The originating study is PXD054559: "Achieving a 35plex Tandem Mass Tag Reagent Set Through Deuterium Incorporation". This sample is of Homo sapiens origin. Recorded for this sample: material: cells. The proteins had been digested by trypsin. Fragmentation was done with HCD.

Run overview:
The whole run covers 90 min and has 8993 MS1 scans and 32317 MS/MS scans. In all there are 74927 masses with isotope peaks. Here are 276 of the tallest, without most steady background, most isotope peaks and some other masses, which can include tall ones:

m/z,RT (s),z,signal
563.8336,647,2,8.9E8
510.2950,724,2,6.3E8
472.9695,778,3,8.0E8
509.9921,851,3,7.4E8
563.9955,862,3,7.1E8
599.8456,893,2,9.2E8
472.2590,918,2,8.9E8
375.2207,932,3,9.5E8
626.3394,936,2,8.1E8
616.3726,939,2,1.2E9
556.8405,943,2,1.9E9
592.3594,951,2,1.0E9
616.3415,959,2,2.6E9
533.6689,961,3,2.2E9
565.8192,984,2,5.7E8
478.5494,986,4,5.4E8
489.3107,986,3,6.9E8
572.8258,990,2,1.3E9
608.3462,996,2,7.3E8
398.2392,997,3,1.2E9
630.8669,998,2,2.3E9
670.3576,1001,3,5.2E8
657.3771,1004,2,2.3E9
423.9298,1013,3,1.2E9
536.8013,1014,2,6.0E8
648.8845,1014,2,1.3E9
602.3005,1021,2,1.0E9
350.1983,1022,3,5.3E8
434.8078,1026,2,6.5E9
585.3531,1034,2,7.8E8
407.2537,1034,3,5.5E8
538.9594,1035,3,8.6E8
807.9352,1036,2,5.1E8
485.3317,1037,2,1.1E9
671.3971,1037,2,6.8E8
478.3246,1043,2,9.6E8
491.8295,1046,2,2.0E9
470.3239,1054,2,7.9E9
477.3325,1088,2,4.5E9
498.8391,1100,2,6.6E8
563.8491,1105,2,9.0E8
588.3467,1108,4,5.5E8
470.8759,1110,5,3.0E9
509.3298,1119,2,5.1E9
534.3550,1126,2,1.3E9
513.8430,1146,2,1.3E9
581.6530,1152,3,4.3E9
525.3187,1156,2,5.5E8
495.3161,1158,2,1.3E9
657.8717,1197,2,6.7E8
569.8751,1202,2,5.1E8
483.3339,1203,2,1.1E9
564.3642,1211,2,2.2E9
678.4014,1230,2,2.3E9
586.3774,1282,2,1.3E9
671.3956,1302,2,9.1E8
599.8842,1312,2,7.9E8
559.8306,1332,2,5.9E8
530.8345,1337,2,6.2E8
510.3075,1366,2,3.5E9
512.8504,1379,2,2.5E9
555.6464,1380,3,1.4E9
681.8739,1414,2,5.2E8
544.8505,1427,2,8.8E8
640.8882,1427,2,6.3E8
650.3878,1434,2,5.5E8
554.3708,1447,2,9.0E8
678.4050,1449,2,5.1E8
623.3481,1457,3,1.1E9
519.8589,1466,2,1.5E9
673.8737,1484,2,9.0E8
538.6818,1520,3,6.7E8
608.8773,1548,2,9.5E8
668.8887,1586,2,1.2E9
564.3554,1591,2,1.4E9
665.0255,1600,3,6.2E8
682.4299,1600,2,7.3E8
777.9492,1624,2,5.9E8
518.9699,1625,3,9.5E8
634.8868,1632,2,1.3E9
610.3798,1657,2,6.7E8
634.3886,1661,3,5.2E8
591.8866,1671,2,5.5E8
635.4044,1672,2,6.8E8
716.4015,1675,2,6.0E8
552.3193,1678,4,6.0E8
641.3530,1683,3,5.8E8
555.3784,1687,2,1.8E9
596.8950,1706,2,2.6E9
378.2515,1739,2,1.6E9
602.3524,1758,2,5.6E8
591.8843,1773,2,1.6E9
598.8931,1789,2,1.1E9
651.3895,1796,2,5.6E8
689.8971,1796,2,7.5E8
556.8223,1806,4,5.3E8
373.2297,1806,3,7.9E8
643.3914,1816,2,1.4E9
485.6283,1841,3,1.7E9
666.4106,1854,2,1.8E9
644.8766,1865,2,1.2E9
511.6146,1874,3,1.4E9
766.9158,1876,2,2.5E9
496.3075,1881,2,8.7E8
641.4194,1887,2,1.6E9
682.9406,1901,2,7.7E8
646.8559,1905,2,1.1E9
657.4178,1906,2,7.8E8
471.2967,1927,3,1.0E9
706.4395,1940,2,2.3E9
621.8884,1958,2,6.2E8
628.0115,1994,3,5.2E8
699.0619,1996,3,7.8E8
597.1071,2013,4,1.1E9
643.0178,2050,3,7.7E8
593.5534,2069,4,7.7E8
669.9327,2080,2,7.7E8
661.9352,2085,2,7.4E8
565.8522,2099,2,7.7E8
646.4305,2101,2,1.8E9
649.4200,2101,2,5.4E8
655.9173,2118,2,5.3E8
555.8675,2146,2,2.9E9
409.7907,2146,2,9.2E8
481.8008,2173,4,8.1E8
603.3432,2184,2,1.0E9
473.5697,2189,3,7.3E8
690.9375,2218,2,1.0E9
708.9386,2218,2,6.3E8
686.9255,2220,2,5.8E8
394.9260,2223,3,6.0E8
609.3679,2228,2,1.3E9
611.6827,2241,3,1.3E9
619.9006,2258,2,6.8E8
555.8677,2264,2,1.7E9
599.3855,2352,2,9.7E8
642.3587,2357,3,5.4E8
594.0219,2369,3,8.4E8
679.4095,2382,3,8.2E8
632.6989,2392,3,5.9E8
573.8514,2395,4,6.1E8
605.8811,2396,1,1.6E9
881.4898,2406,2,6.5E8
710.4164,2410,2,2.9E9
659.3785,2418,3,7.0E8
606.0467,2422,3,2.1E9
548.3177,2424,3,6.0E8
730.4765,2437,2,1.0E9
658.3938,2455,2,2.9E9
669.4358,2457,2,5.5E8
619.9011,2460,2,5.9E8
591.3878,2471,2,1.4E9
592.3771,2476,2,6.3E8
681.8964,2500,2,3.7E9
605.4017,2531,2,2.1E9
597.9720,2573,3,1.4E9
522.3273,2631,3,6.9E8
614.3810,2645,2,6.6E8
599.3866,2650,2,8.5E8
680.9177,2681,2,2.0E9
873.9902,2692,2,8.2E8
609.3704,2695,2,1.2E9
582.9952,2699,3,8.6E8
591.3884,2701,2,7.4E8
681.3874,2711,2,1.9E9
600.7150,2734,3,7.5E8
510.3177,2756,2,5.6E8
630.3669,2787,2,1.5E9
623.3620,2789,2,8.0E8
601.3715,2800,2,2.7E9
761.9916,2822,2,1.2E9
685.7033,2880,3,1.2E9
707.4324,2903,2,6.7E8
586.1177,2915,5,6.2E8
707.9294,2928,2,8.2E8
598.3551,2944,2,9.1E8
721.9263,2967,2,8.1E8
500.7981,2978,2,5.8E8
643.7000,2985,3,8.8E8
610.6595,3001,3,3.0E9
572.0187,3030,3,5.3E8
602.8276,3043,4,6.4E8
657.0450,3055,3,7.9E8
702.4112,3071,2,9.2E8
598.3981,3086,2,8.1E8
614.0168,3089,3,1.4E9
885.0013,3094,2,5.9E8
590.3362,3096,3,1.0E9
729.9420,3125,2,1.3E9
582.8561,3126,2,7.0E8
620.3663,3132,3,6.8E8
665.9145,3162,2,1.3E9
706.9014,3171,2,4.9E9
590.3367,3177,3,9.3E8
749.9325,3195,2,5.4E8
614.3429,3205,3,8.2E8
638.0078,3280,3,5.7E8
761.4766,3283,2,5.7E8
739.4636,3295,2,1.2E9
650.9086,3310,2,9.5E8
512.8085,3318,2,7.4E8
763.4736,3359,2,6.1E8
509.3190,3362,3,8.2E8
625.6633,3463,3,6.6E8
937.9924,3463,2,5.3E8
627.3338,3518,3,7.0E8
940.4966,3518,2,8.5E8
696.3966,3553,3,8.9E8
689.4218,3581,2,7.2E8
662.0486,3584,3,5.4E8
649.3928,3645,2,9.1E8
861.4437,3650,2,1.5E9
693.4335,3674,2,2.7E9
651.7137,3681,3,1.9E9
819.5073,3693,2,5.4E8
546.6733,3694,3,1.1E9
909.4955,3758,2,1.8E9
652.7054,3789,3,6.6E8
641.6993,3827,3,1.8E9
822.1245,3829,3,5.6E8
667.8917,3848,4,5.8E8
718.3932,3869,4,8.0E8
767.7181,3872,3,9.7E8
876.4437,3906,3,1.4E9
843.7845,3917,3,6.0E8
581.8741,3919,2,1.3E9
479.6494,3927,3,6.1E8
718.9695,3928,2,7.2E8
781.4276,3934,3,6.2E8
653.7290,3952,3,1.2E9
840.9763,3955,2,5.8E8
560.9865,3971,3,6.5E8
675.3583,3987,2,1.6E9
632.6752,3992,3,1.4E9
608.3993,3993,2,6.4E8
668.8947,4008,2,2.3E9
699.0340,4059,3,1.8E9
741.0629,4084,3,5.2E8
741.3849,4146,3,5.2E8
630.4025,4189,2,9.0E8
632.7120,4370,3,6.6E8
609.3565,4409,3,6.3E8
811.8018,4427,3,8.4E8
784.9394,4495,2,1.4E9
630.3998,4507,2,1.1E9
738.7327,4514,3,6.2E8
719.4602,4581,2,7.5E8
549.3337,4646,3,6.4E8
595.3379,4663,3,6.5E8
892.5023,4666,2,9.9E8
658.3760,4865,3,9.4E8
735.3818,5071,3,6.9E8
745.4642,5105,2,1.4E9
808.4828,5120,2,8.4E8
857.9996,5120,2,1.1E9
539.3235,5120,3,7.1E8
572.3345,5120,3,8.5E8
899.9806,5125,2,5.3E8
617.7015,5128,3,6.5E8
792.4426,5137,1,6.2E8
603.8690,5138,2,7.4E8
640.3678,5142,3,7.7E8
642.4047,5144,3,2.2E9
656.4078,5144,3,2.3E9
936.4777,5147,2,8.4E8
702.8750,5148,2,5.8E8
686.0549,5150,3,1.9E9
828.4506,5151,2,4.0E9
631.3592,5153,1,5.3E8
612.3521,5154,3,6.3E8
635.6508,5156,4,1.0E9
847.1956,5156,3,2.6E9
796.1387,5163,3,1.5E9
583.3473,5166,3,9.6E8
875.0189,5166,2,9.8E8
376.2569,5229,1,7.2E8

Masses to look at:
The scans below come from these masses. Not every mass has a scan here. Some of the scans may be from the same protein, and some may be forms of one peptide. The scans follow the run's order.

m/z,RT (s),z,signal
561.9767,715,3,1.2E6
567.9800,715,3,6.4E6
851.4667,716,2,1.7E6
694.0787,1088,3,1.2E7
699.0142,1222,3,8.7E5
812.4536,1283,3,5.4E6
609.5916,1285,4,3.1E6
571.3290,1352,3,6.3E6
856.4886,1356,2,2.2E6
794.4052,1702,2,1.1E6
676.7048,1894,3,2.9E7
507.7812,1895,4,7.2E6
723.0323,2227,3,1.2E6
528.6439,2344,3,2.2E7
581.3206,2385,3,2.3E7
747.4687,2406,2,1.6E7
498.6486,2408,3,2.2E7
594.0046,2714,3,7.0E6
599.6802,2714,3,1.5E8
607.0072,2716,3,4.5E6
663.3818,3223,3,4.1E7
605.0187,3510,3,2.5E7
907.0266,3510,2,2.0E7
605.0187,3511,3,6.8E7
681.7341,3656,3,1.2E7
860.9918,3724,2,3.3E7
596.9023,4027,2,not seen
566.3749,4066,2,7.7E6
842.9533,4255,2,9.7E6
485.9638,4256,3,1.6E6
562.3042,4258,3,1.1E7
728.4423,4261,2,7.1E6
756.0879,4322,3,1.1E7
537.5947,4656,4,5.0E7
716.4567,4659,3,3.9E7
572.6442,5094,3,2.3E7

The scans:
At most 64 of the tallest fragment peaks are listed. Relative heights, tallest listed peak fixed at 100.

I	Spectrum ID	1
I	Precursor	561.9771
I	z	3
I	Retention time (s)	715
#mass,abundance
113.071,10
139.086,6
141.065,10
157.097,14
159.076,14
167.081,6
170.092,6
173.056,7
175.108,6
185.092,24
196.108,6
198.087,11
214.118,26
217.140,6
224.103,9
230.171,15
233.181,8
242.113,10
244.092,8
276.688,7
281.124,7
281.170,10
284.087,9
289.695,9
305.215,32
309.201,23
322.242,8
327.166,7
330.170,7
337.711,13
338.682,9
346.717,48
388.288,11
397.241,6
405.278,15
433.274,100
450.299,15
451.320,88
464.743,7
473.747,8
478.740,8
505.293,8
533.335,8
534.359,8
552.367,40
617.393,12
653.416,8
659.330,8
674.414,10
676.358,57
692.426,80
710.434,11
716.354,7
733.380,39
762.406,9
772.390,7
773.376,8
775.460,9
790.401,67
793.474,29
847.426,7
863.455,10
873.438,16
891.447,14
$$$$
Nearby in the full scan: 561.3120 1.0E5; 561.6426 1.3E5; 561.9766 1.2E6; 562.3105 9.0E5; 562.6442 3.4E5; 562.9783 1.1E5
Putative peptide: no reliable match

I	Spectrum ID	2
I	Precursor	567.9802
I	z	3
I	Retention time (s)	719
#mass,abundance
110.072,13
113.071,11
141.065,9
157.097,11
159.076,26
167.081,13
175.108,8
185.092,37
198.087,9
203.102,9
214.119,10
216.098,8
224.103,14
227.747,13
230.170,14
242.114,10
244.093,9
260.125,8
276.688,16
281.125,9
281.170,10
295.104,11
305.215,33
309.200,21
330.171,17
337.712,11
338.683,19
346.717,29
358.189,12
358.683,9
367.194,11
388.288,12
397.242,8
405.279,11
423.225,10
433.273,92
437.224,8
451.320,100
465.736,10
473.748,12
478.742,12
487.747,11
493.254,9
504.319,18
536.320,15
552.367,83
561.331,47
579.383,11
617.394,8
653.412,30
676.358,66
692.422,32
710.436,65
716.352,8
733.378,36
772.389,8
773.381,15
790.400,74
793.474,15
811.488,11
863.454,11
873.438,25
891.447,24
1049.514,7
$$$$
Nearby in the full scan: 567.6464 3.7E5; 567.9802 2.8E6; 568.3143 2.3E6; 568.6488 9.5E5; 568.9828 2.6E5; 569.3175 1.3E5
Putative peptide: (+304.21)-QQDGGTTGTTK(+304.21)
Reliability: 99%
Identified fragments:
141.065  internal GT-H2O
159.076  internal GT
175.108  internal TT-CO
185.092  internal TT-H2O
198.087  internal GGT-H2O
203.102  internal TT
216.098  internal GGT
242.114  internal GTT-H2O
244.093  internal QD
260.125  internal GTT
276.688  y2++
305.215  cleaved tag
346.717  y4-H2O++
397.242  y5-H2O++
405.279  a1+
433.273  b1+
451.320  y1+
552.367  y2+
561.331  b2+
653.412  y3+
676.358  b3+
692.422  y4-H2O+
710.436  y4+
716.352  b4-NH3+
733.378  b4+
772.389  b5-H2O+
773.381  b5-NH3+
790.400  b5+
793.474  y5-H2O+
811.488  y5+
863.454  a6+
873.438  b6-H2O+
891.447  b6+
1049.514  b8+

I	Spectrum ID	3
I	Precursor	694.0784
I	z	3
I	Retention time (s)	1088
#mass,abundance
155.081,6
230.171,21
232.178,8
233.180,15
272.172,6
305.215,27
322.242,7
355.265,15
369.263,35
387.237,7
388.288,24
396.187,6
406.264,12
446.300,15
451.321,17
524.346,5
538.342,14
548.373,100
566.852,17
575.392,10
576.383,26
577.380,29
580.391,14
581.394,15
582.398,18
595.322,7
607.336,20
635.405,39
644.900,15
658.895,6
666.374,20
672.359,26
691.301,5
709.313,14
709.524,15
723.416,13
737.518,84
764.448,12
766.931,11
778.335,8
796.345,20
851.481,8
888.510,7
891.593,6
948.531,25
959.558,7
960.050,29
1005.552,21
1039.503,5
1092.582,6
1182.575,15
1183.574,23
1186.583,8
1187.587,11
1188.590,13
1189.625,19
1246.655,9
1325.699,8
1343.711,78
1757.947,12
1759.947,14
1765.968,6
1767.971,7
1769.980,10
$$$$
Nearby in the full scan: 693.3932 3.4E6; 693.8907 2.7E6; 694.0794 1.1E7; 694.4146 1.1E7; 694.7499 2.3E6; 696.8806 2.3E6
Putative peptide: (+304.21)-K(+304.21)PGPSGPSESPK(+304.21)
Reliability: 99%
Identified fragments:
155.081  internal PG
305.215  cleaved tag
369.263  b1++
396.187  internal PGPSG
446.300  b3++
451.321  y1+
538.342  b5++
548.373  y2+
566.852  b6++
595.322  y9++
635.405  y3+
658.895  b8++
672.359  y11++
709.524  a1+
723.416  b9++
737.518  b1+
764.448  y4+
766.931  b10++
851.481  y5+
891.593  b3+
948.531  y6+
1005.552  y7+
1092.582  y8+
1246.655  y10+
1325.699  y11-H2O+
1343.711  y11+

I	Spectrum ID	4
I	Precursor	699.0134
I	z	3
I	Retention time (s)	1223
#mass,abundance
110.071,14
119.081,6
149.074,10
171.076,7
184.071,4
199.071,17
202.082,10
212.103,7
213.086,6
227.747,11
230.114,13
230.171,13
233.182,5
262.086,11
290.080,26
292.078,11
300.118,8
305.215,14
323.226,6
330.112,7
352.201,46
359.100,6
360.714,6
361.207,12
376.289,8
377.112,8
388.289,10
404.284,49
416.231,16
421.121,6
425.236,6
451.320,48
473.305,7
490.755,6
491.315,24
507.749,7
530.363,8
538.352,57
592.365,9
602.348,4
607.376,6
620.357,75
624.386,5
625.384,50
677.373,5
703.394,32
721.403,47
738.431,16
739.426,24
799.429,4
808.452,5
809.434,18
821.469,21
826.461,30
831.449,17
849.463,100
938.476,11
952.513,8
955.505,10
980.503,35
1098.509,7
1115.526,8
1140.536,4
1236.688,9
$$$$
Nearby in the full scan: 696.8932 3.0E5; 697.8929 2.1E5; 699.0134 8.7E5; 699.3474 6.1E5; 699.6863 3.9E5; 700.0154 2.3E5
Putative peptide: (+304.21)-VSETQMC(+57.02)ESNSSK(+304.21)
Reliability: 99%
Identified fragments:
184.071  internal SN-H2O
202.082  internal SN
212.103  internal TQ-H2O
230.114  internal TQ
262.086  internal C(+57.02)E-CO
290.080  internal C(+57.02)E
292.078  internal MC(+57.02)
305.215  cleaved tag
359.100  internal C(+57.02)ES-H2O
376.289  a1+
377.112  internal C(+57.02)ES
404.284  b1+
421.121  internal MC(+57.02)E
451.320  y1+
473.305  b2-H2O+
491.315  b2+
538.352  y2+
592.365  a3+
602.348  b3-H2O+
607.376  y3-H2O+
620.357  b3+
625.384  y3+
703.394  b4-H2O+
721.403  b4+
739.426  y4+
808.452  y5-H2O+
809.434  y5-NH3+
821.469  a5+
826.461  y5+
831.449  b5-H2O+
849.463  b5+
938.476  y6-NH3+
952.513  a6+
955.505  y6+
980.503  b6+
1098.509  y7-NH3+
1115.526  y7+
1140.536  b7+

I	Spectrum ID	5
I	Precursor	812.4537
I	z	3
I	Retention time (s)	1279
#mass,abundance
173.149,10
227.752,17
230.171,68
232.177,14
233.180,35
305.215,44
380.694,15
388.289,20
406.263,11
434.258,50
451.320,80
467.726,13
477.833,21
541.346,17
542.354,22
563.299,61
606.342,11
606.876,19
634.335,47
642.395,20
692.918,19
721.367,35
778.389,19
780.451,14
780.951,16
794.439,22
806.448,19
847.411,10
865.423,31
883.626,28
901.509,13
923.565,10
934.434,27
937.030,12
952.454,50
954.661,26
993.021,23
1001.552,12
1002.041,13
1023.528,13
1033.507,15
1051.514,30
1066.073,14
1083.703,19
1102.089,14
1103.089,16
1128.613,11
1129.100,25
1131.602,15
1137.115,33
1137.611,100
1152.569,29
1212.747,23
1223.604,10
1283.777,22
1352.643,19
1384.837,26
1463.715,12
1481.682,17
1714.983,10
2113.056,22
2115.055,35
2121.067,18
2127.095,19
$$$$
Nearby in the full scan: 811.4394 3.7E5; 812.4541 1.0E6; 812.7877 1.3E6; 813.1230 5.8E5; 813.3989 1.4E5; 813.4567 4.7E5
Putative peptide: (+304.21)-EEASGSSVTAEEAK(+304.21)K(+304.21)
Reliability: 99%
Identified fragments:
305.215  cleaved tag
406.263  a1+
434.258  b1+
451.320  y1+
477.833  y3++
542.354  y4++
563.299  b2+
606.342  a3+
606.876  y5++
634.335  b3+
642.395  y6++
692.918  y7++
721.367  b4+
778.389  b5+
806.448  parent-H2O+++
847.411  b6-H2O+
865.423  b6+
883.626  y2+
901.509  y12++
934.434  b7-H2O+
937.030  y13++
952.454  b7+
954.661  y3+
993.021  b14++
1001.552  y14++
1023.528  a8+
1033.507  b8-H2O+
1051.514  b8+
1083.703  y4+
1152.569  b9+
1212.747  y5+
1223.604  b10+
1283.777  y6+
1352.643  b11+
1384.837  y7+
1481.682  b12+
1714.983  y11+

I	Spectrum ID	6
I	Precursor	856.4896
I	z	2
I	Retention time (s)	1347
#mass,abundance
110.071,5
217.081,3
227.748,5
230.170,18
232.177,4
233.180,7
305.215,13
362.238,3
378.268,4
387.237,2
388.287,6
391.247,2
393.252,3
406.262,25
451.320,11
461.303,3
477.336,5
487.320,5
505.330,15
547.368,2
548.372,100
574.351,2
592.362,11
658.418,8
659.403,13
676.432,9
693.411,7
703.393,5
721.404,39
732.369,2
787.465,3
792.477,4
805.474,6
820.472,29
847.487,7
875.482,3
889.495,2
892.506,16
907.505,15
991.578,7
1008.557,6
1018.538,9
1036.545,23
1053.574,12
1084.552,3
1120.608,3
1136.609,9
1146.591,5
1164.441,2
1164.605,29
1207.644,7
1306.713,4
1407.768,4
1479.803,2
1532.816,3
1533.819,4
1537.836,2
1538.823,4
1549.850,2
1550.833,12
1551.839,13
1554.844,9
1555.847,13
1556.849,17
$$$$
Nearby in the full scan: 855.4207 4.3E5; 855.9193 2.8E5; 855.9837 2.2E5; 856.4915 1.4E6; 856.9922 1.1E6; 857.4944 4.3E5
Putative peptide: (+304.21)-TVSEVSEQPK(+304.21)
Reliability: 99%
Identified fragments:
217.081  internal SE
305.215  cleaved tag
378.268  a1+
406.262  b1+
451.320  y1+
477.336  a2+
487.320  b2-H2O+
505.330  b2+
548.372  y2+
574.351  b3-H2O+
592.362  b3+
658.418  y3-H2O+
659.403  y3-NH3+
676.432  y3+
693.411  a4+
703.393  b4-H2O+
721.404  b4+
787.465  y4-H2O+
792.477  a5+
805.474  y4+
820.472  b5+
847.487  parent-H2O++
875.482  y5-NH3+
889.495  b6-H2O+
892.506  y5+
907.505  b6+
991.578  y6+
1008.557  a7+
1018.538  b7-H2O+
1036.545  b7+
1120.608  y7+
1136.609  a8+
1146.591  b8-H2O+
1164.605  b8+
1207.644  y8+
1306.713  y9+

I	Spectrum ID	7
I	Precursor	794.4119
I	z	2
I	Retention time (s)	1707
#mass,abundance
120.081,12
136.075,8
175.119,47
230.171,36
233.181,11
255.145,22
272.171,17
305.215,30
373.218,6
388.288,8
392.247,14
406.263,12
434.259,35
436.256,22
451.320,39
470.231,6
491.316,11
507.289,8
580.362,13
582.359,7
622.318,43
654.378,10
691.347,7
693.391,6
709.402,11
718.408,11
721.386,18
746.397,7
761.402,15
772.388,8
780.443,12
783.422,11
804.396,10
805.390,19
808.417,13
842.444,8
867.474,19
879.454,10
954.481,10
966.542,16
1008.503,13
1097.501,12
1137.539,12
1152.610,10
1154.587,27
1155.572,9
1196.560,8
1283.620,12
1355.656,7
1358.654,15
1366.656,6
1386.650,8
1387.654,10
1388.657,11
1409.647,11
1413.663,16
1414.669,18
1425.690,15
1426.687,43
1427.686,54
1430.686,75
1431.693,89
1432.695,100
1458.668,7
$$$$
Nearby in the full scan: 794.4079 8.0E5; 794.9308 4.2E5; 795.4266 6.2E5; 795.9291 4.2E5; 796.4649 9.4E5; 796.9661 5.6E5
Putative peptide: (+304.21)-SVYENGFNTPR
Reliability: 99%
Identified fragments:
120.081  imm. F
136.075  imm. Y
175.119  y1+
255.145  y2-NH3+
272.171  y2+
305.215  cleaved tag
373.218  y3+
392.247  b1+
470.231  y4-NH3+
491.316  b2+
654.378  b3+
691.347  y6+
783.422  b4+
805.390  y7+
879.454  b5-H2O+
954.481  b6+
1097.501  y9+
1196.560  y10+

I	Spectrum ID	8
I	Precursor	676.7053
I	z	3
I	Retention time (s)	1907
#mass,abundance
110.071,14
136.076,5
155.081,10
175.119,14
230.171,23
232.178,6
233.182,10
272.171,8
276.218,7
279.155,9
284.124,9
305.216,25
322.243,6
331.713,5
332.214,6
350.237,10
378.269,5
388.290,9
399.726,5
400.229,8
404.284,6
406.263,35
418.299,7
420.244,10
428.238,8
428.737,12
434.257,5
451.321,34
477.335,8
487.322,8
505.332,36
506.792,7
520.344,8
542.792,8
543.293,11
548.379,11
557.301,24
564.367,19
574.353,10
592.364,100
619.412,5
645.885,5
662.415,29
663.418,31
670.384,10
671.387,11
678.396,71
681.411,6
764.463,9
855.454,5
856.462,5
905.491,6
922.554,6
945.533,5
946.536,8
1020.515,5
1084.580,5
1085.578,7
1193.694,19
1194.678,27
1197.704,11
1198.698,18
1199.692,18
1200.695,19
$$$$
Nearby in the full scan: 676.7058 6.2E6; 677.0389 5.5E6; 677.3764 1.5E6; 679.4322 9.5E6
Putative peptide: (+304.21)-DHLQGLDPGEPNK(+304.21)
Reliability: 99%
Identified fragments:
110.071  imm. H
279.155  b2++
305.216  cleaved tag
331.713  y3++
399.726  b4++
420.244  b1+
428.238  b5++
451.321  y1+
557.301  b2+
662.415  y3+
670.384  b3+
945.533  y6+

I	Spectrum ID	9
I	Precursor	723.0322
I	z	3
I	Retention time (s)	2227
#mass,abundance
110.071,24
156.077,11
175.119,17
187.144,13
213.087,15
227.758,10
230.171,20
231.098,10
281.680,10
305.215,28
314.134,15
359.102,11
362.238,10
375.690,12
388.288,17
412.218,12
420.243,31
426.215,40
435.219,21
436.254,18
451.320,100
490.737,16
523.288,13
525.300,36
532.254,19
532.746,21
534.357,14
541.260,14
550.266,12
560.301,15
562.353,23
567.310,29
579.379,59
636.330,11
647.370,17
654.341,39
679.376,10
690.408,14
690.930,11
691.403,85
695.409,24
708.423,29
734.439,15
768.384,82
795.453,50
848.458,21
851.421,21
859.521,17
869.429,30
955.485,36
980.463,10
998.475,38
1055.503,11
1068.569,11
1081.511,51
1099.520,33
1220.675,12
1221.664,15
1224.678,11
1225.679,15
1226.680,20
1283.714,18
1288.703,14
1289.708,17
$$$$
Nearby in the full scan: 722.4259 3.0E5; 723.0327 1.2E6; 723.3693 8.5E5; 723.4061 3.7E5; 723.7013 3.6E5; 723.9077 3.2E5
Putative peptide: (+304.21)-DFSNTETLC(+57.02)SEQK(+304.21)
Reliability: 99%
Identified fragments:
213.087  internal TE-H2O
231.098  internal TE
281.680  y2-NH3++
305.215  cleaved tag
420.243  b1+
451.320  y1+
562.353  y2-NH3+
567.310  b2+
579.379  y2+
636.330  b3-H2O+
654.341  b3+
690.408  y3-H2O+
708.423  y3+
768.384  b4+
795.453  y4+
851.421  b5-H2O+
869.429  b5+
955.485  y5+
980.463  b6-H2O+
998.475  b6+
1068.569  y6+
1081.511  b7-H2O+
1099.520  b7+

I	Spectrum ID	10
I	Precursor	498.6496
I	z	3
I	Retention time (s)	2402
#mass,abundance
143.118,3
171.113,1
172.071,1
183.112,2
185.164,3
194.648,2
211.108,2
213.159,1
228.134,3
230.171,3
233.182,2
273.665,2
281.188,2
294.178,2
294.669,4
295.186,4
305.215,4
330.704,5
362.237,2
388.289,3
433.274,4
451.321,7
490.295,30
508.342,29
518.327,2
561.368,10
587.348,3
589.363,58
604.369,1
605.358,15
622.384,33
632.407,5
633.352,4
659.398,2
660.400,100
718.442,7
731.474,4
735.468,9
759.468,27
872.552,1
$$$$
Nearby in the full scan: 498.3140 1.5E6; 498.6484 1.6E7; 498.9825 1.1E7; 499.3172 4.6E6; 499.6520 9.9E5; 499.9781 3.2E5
Putative peptide: (+304.21)-GAGVAVLNGK(+304.21)
Reliability: 99%
Identified fragments:
143.118  internal VA-CO
171.113  internal VA
172.071  internal NG
185.164  internal VL-CO
213.159  internal VL
228.134  internal LN
305.215  cleaved tag
362.237  b1+
433.274  b2+
451.321  y1+
490.295  b3+
508.342  y2+
561.368  a4+
589.363  b4+
605.358  y3-NH3+
622.384  y3+
632.407  a5+
660.400  b5+
718.442  y4-NH3+
731.474  a6+
735.468  y4+
759.468  b6+
872.552  b7+

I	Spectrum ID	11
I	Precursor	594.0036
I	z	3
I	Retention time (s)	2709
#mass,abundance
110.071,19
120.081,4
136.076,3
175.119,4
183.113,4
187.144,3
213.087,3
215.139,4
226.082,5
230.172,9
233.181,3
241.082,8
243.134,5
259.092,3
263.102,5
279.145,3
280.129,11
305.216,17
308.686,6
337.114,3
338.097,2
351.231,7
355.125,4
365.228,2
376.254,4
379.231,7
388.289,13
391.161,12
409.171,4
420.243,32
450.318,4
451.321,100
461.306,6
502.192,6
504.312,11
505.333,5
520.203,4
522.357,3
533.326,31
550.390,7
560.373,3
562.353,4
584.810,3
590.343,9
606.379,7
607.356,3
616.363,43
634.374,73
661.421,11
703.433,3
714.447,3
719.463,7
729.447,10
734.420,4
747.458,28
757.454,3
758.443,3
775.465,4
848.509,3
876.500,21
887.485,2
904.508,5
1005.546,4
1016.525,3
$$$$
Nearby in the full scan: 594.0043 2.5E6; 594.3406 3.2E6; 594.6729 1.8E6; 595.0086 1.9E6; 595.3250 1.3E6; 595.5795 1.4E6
Putative peptide: (+304.21)-DLTLEEN(-17.03)QVK(+304.21)
Reliability: 50%
Alternatives: (+304.21)-DLTLEENQ(-17.03)VK(+304.21) [25%]
The fragments leave the site open.
Identified fragments for the leading candidate:
187.144  internal LT-CO
215.139  internal LT
226.082  internal N(-17.03)Q
241.082  internal EE-H2O
243.134  internal LE
259.092  internal EE
305.216  cleaved tag
337.114  internal EN(-17.03)Q-H2O
355.125  internal EN(-17.03)Q
420.243  b1+
451.321  y1+
505.333  a2+
533.326  b2+
550.390  y2+
606.379  a3+
616.363  b3-H2O+
634.374  b3+
661.421  y3-NH3+
719.463  a4+
729.447  b4-H2O+
747.458  b4+
757.454  y4-H2O+
758.443  y4-NH3+
775.465  y4+
848.509  a5+
876.500  b5+
887.485  y5-NH3+
904.508  y5+
1005.546  b6+
1016.525  y6-NH3+

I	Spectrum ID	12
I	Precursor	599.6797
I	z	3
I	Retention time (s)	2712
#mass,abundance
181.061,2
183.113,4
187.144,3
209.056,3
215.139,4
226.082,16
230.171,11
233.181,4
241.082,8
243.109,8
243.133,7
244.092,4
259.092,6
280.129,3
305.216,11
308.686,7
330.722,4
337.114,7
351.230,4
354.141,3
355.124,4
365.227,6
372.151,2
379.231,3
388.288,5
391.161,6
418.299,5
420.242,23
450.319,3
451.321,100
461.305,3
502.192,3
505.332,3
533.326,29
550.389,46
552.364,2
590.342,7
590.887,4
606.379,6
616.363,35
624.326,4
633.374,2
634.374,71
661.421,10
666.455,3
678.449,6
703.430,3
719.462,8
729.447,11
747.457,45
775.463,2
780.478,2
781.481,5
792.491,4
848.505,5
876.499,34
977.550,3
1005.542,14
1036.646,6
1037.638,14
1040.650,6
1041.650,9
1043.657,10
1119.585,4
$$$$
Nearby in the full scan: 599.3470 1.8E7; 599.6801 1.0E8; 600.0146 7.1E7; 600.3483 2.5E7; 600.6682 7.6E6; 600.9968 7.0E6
Putative peptide: (+304.21)-DLTLEENQVK(+304.21)
Reliability: 99%
Identified fragments:
187.144  internal LT-CO
215.139  internal LT
226.082  internal EN-H2O
241.082  internal EE-H2O
243.109  internal NQ
243.133  internal LE
244.092  internal EN
259.092  internal EE
305.216  cleaved tag
354.141  internal ENQ-H2O
372.151  internal ENQ
420.242  b1+
451.321  y1+
505.332  a2+
533.326  b2+
550.389  y2+
606.379  a3+
616.363  b3-H2O+
634.374  b3+
661.421  y3-NH3+
678.449  y3+
719.462  a4+
729.447  b4-H2O+
747.457  b4+
775.463  y4-NH3+
792.491  y4+
848.505  a5+
876.499  b5+
977.550  a6+
1005.542  b6+
1119.585  b7+

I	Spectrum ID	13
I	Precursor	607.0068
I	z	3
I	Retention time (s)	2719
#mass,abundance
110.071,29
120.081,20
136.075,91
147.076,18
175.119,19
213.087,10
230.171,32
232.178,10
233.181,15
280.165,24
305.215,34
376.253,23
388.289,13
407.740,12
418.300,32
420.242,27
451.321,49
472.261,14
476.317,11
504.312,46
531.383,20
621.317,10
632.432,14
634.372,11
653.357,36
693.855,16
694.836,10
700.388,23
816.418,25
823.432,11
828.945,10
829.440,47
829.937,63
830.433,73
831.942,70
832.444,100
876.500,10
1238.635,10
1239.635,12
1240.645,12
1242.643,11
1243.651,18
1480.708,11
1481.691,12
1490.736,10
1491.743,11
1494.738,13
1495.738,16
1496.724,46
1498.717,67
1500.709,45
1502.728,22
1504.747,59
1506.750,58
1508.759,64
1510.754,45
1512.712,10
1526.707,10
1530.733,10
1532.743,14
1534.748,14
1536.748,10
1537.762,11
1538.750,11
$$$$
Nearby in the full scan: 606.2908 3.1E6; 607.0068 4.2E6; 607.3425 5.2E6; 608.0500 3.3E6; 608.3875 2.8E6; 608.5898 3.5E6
Putative peptide: unidentified

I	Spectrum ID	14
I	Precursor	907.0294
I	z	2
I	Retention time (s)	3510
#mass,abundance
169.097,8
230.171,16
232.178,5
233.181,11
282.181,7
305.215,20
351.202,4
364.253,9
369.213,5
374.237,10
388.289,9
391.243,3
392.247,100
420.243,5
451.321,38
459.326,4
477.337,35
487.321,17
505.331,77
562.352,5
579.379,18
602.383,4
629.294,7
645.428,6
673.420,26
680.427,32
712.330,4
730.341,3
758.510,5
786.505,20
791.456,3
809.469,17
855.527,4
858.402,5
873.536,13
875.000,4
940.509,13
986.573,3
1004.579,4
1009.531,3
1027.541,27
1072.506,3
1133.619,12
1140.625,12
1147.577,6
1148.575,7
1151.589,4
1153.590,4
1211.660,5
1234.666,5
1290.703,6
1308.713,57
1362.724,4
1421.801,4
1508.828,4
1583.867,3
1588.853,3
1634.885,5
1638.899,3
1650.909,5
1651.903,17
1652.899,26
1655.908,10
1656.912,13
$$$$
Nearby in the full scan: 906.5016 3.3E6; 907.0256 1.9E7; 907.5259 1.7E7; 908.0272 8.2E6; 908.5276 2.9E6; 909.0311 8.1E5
Putative peptide: (+304.21)-SIPALSMETQK(+304.21)
Reliability: 90%
Identified fragments:
169.097  internal PA
282.181  internal IPA
305.215  cleaved tag
364.253  a1+
369.213  internal PALS
392.247  b1+
451.321  y1+
477.337  a2+
487.321  b2-H2O+
505.331  b2+
562.352  y2-NH3+
579.379  y2+
602.383  b3+
629.294  internal PALSME
645.428  a4+
673.420  b4+
680.427  y3+
758.510  a5+
786.505  b5+
791.456  y4-H2O+
809.469  y4+
855.527  b6-H2O+
873.536  b6+
940.509  y5+
986.573  b7-H2O+
1004.579  b7+
1009.531  y6-H2O+
1027.541  y6+
1133.619  b8+
1140.625  y7+
1211.660  y8+
1234.666  b9+
1290.703  y9-H2O+
1308.713  y9+
1362.724  b10+
1421.801  y10+

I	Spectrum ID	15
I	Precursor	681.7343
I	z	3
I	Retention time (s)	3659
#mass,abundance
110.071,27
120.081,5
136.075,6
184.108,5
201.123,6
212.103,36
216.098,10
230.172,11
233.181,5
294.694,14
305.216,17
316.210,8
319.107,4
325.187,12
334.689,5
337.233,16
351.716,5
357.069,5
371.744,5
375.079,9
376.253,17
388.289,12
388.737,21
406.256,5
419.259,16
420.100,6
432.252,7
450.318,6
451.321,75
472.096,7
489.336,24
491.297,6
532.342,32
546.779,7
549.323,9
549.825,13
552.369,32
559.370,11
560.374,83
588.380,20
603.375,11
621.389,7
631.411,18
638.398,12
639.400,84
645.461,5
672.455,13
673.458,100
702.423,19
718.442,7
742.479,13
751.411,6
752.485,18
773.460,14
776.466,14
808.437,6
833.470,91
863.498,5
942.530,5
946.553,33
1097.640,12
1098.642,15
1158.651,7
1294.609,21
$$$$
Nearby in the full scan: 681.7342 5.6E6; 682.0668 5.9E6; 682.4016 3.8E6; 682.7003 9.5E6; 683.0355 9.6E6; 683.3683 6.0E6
Putative peptide: (+304.21)-NLVSDIPNLANHK(+304.21)
Reliability: 99%
Identified fragments:
110.071  imm. H
294.694  y2++
305.216  cleaved tag
325.187  internal IPN
351.716  y3++
419.259  b1+
451.321  y1+
532.342  b2+
549.323  y7++
588.380  y2+
631.411  b3+
702.423  y3+
718.442  b4+
773.460  y4+
833.470  b5+
946.553  b6+
1097.640  y7+
1098.642  y7+ isotope

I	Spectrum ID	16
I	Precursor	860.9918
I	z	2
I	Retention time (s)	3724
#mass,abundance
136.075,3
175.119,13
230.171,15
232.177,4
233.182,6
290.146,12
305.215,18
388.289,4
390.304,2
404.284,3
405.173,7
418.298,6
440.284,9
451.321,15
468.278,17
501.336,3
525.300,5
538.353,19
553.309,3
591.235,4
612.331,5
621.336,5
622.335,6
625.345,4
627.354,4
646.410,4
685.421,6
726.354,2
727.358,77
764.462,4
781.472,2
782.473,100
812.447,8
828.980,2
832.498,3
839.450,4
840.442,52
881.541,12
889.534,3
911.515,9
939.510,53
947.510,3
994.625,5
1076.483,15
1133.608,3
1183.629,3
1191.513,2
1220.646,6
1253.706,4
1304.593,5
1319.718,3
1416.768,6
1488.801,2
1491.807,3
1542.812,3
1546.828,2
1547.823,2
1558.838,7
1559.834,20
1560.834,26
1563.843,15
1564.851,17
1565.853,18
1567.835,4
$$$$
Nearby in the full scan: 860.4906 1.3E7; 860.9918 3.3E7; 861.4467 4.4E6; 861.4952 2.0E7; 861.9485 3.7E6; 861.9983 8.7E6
Putative peptide: (+304.21)-YGSDIVPFSK(+304.21)
Reliability: 99%
Identified fragments:
136.075  imm. Y
305.215  cleaved tag
440.284  a1+
451.321  y1+
468.278  b1+
525.300  b2+
538.353  y2+
612.331  b3+
627.354  y9++
685.421  y3+
727.358  b4+
764.462  y4-H2O+
782.473  y4+
812.447  a5+
840.442  b5+
881.541  y5+
911.515  a6+
939.510  b6+
994.625  y6+
1183.629  b8+
1253.706  y9+

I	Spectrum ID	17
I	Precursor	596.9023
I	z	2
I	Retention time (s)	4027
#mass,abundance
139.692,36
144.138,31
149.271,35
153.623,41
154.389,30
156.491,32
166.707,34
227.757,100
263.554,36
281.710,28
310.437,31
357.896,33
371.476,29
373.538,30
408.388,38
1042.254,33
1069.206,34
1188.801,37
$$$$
Putative peptide: no confident match

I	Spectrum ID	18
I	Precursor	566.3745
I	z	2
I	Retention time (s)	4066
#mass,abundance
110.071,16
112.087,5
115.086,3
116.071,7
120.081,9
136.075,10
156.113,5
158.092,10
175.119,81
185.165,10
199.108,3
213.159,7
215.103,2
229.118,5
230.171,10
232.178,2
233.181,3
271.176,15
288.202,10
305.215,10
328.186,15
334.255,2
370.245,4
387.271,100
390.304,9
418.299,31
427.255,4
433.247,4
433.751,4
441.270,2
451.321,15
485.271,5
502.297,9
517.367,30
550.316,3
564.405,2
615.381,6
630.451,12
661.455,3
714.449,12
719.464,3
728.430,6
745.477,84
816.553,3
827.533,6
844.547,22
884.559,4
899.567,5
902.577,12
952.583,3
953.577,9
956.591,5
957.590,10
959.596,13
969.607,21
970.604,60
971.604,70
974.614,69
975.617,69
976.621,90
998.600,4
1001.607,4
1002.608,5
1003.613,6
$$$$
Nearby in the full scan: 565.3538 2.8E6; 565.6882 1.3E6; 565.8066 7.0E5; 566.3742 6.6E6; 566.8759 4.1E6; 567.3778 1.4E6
Putative peptide: (+304.21)-LVIDVIR
Reliability: 98%
Identified fragments:
112.087  imm. R-NH3
158.092  y1-NH3+
175.119  y1+
185.165  internal VI-CO
213.159  internal VI
215.103  internal DV
229.118  internal ID
271.176  y2-NH3+
288.202  y2+
305.215  cleaved tag
328.186  internal VID
370.245  y3-NH3+
387.271  y3+
390.304  a1+
418.299  b1+
427.255  internal VIDV
441.270  internal IDVI
485.271  y4-NH3+
502.297  y4+
517.367  b2+
615.381  y5+
630.451  b3+
714.449  y6+
745.477  b4+
816.553  a5+
844.547  b5+

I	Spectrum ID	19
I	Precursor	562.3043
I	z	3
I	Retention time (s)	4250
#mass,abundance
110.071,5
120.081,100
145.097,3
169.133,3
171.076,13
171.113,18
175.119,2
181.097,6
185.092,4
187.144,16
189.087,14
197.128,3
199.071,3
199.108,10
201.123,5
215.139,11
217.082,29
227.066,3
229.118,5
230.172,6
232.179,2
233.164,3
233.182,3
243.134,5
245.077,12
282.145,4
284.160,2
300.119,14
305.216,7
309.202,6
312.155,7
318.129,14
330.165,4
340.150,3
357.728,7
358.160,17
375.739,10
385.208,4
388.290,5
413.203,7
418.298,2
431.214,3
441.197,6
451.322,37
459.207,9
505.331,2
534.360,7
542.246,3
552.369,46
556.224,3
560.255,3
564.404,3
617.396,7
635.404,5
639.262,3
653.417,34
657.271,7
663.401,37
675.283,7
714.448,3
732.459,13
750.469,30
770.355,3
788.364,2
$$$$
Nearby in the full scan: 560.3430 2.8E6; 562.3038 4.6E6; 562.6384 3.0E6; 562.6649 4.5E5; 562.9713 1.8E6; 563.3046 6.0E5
Putative peptide: TDTLEDLFPTTK(+304.21)
Reliability: 99%
Identified fragments:
120.081  imm. F
171.113  internal PT-CO
181.097  internal PT-H2O
187.144  internal TL-CO
189.087  a2+
197.128  internal TL-H2O
199.071  b2-H2O+
199.108  internal PT
201.123  internal DL-CO
215.139  internal TL
217.082  b2+
227.066  internal ED-H2O
229.118  internal DL
243.134  internal LE
245.077  internal ED
300.119  b3-H2O+
305.216  cleaved tag
312.155  internal DTL-H2O
318.129  b3+
330.165  internal DTL
340.150  internal LED-H2O
358.160  internal LED
375.739  y4++
413.203  b4-H2O+
431.214  b4+
451.322  y1+
459.207  internal DTLE
534.360  y2-H2O+
542.246  b5-H2O+
552.369  y2+
560.255  b5+
635.404  y3-H2O+
653.417  y3+
657.271  b6-H2O+
675.283  b6+
732.459  y4-H2O+
750.469  y4+
770.355  b7-H2O+
788.364  b7+

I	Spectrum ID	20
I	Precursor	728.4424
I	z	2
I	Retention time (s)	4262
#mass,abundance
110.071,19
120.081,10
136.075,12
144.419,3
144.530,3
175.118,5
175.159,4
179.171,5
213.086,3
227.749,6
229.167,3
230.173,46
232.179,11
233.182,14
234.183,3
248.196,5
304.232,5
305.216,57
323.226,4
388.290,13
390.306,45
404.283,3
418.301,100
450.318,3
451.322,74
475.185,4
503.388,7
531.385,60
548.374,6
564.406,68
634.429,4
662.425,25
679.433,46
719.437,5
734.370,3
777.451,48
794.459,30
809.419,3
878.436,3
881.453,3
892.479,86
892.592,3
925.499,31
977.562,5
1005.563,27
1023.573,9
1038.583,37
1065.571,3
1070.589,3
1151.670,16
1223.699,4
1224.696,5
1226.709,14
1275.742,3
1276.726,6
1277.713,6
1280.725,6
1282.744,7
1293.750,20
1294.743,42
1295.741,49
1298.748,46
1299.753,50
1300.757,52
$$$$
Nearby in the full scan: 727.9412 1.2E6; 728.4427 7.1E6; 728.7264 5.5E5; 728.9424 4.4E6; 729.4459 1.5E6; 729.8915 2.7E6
Putative peptide: (+304.21)-LLMDDLK(+304.21)
Reliability: 99%
Identified fragments:
305.216  cleaved tag
390.306  a1+
418.301  b1+
451.322  y1+
475.185  internal LMDD
503.388  a2+
531.385  b2+
564.406  y2+
634.429  a3+
662.425  b3+
679.433  y3+
719.437  parent-H2O++
777.451  b4+
794.459  y4+
892.479  b5+
925.499  y5+
977.562  a6+
1005.563  b6+
1038.583  y6+

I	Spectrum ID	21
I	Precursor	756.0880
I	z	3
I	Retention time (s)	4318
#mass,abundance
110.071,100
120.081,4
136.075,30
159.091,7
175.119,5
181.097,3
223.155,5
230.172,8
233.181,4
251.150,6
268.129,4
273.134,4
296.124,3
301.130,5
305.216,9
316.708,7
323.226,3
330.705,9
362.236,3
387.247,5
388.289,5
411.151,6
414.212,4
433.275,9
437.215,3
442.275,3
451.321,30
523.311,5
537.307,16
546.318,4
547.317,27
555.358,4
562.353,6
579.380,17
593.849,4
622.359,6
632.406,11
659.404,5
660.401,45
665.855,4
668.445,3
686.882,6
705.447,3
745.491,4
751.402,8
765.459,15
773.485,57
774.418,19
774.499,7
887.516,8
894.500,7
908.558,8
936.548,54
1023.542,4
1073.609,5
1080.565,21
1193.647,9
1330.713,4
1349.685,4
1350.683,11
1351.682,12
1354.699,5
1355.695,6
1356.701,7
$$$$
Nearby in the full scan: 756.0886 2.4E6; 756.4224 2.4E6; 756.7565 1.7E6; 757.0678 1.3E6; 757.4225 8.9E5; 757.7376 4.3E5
Putative peptide: (+304.21)-QNILYHLGEEWQK(+304.21)
Reliability: 99%
Identified fragments:
110.071  imm. H
136.075  imm. Y
159.091  imm. W
223.155  internal HL-CO
251.150  internal HL
273.134  internal YH-CO
301.130  internal YH
305.216  cleaved tag
414.212  internal LYH
433.275  b1+
437.215  internal HLGE
451.321  y1+
537.307  b6++
547.317  b2+
562.353  y2-NH3+
579.380  y2+
593.849  b7++
622.359  b8++
632.406  a3+
660.401  b3+
665.855  y8++
686.882  b9++
745.491  a4+
751.402  b10++
765.459  y3+
773.485  b4+
894.500  y4+
908.558  a5+
936.548  b5+
1023.542  y5+
1073.609  b6+
1080.565  y6+
1193.647  y7+
1330.713  y8+

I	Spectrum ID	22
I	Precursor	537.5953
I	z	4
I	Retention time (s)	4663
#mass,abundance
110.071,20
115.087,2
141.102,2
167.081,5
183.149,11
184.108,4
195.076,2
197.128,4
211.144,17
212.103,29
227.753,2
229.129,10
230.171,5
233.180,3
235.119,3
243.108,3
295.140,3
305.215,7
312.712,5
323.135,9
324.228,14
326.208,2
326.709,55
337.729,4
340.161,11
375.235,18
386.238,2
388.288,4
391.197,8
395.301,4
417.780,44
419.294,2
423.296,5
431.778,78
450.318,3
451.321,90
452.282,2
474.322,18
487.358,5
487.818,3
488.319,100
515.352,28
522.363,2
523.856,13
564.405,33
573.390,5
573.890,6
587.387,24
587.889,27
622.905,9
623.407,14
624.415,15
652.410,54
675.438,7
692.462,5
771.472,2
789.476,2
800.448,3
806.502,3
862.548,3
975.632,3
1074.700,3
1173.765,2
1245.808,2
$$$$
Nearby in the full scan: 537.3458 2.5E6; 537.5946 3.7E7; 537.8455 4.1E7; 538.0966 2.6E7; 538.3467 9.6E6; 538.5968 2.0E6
Putative peptide: (+304.21)-PLHPLLVVAPNQLK(+304.21)
Reliability: 99%
Identified fragments:
110.071  imm. H
183.149  internal PL-CO
184.108  internal PN-CO
211.144  internal PL
212.103  internal PN
235.119  internal HP
243.108  internal NQ
305.215  cleaved tag
324.228  internal PLL
326.709  b3++
340.161  internal PNQ
375.235  b4++
423.296  internal PLLV
431.778  b5++
451.321  y1+
452.282  y5++
487.358  a2+
488.319  b6++
515.352  b2+
522.363  internal PLLVV
564.405  y2+
587.387  b8++
587.889  b8++ isotope
622.905  b9++
624.415  a3+
652.410  b3+
675.438  y3-NH3+
692.462  y3+
789.476  y4-NH3+
806.502  y4+
862.548  b5+
975.632  b6+
1074.700  b7+
1173.765  b8+

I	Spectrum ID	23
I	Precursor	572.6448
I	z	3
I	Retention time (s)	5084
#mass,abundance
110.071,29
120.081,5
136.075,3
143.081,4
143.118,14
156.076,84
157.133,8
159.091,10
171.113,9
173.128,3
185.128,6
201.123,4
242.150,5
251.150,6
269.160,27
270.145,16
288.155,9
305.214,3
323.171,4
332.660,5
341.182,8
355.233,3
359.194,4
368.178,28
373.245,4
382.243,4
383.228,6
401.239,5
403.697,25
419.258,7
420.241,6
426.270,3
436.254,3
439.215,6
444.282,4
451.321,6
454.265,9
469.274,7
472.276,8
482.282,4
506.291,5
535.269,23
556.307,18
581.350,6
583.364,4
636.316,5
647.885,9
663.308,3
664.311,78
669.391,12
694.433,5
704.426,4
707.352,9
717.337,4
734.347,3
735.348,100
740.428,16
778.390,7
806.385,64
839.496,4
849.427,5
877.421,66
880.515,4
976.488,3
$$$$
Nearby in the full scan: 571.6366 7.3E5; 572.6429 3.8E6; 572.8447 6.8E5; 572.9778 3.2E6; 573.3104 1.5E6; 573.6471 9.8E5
Putative peptide: (+304.21)-DDEAAAVALSSLIH
Reliability: 99%
Identified fragments:
110.071  imm. H
143.081  internal AA
143.118  internal AV-CO
156.076  y1+
157.133  internal AL-CO
171.113  internal AV
173.128  internal LS-CO
185.128  internal AL
201.123  internal LS
242.150  internal AAV
251.150  y2-H2O+
269.160  y2+
270.145  internal LSS-H2O
288.155  internal LSS
305.214  cleaved tag
355.233  internal AVAL
359.194  internal ALSS
382.243  y3+
401.239  internal LSSL
420.241  b1+
469.274  y4+
482.282  y10-H2O++
535.269  b2+
556.307  y5+
636.316  a3+
664.311  b3+
669.391  y6+
707.352  a4+
717.337  b4-H2O+
735.348  b4+
740.428  y7+
778.390  a5+
806.385  b5+
839.496  y8+
849.427  a6+
877.421  b6+
976.488  b7+

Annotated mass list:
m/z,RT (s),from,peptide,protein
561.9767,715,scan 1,unknown,-
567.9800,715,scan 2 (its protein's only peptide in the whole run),(+304.21)-QQDGGTTGTTK(+304.21),ASH2L (rests on one peptide)
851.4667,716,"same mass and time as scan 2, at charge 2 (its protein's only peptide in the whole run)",(+304.21)-QQDGGTTGTTK(+304.21),ASH2L (rests on one peptide)
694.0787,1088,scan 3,(+304.21)-K(+304.21)PGPSGPSESPK(+304.21),CHAMP1
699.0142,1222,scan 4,(+304.21)-VSETQMC(+57.02)ESNSSK(+304.21),GPATCH8
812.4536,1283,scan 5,(+304.21)-EEASGSSVTAEEAK(+304.21)K(+304.21),XRCC5
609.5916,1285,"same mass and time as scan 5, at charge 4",(+304.21)-EEASGSSVTAEEAK(+304.21)K(+304.21),XRCC5
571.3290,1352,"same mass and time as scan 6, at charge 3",(+304.21)-TVSEVSEQPK(+304.21),GPATCH8
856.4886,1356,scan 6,(+304.21)-TVSEVSEQPK(+304.21),GPATCH8
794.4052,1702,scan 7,(+304.21)-SVYENGFNTPR,PXDN
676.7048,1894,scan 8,(+304.21)-DHLQGLDPGEPNK(+304.21),GPATCH8
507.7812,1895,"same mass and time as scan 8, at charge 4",(+304.21)-DHLQGLDPGEPNK(+304.21),GPATCH8
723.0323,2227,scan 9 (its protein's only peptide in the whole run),(+304.21)-DFSNTETLC(+57.02)SEQK(+304.21),USP46 (rests on one peptide)
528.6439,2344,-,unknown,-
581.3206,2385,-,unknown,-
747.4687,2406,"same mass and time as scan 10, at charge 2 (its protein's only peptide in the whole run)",(+304.21)-GAGVAVLNGK(+304.21),IVNS1ABP (rests on one peptide)
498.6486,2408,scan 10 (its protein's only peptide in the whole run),(+304.21)-GAGVAVLNGK(+304.21),IVNS1ABP (rests on one peptide)
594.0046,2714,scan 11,(+304.21)-DLTLEEN(-17.03)QVK(+304.21) (uncertain),"SMC1A, if the peptide is right"
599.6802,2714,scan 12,(+304.21)-DLTLEENQVK(+304.21),SMC1A
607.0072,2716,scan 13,unknown,-
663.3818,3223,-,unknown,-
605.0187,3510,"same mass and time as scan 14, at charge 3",(+304.21)-SIPALSMETQK(+304.21),CHAMP1
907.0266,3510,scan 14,(+304.21)-SIPALSMETQK(+304.21),CHAMP1
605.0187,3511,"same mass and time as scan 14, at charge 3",(+304.21)-SIPALSMETQK(+304.21),CHAMP1
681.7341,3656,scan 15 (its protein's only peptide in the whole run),(+304.21)-NLVSDIPNLANHK(+304.21),TIAM1 (rests on one peptide)
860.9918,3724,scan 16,(+304.21)-YGSDIVPFSK(+304.21),XRCC5
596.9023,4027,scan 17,unknown,-
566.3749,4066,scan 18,(+304.21)-LVIDVIR,SMC1A
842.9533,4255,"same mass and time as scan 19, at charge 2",TDTLEDLFPTTK(+304.21),XRCC5
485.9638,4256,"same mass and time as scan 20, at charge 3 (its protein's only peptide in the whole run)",(+304.21)-LLMDDLK(+304.21),ACSL1 (rests on one peptide)
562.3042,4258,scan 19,TDTLEDLFPTTK(+304.21),XRCC5
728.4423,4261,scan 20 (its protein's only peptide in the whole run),(+304.21)-LLMDDLK(+304.21),ACSL1 (rests on one peptide)
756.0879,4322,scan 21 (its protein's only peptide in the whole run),(+304.21)-QNILYHLGEEWQK(+304.21),ZW10 (rests on one peptide)
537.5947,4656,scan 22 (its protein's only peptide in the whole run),(+304.21)-PLHPLLVVAPNQLK(+304.21),ELAC2 (rests on one peptide)
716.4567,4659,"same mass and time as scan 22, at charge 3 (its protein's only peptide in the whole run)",(+304.21)-PLHPLLVVAPNQLK(+304.21),ELAC2 (rests on one peptide)
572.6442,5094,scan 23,(+304.21)-DDEAAAVALSSLIH,XRCC5

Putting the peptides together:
- Scans 3 and 14: 2 peptides of Chromosome alignment-maintaining phosphoprotein 1 (CHAMP1, Q96JM3). These scans cover residues 126-136 and 498-509 of its 812 residues.
- Scans 4, 6 and 8: 3 peptides of G patch domain-containing protein 8 (GPATCH8, Q9UKJ3). These scans cover residues 457-466, 502-514 and 601-613 of its 1502 residues.
- Scans 5, 16, 19 and 23: 4 peptides of X-ray repair cross-complementing protein 5 (XRCC5, P13010). These scans cover residues 316-325, 369-382, 470-481 and 689-703 of its 732 residues.
- Scans 12 and 18: 2 peptides of Structural maintenance of chromosomes protein 1A (SMC1A, Q14683). These scans cover residues 364-373 and 593-599 of its 1233 residues. Scan 11 may belong here too.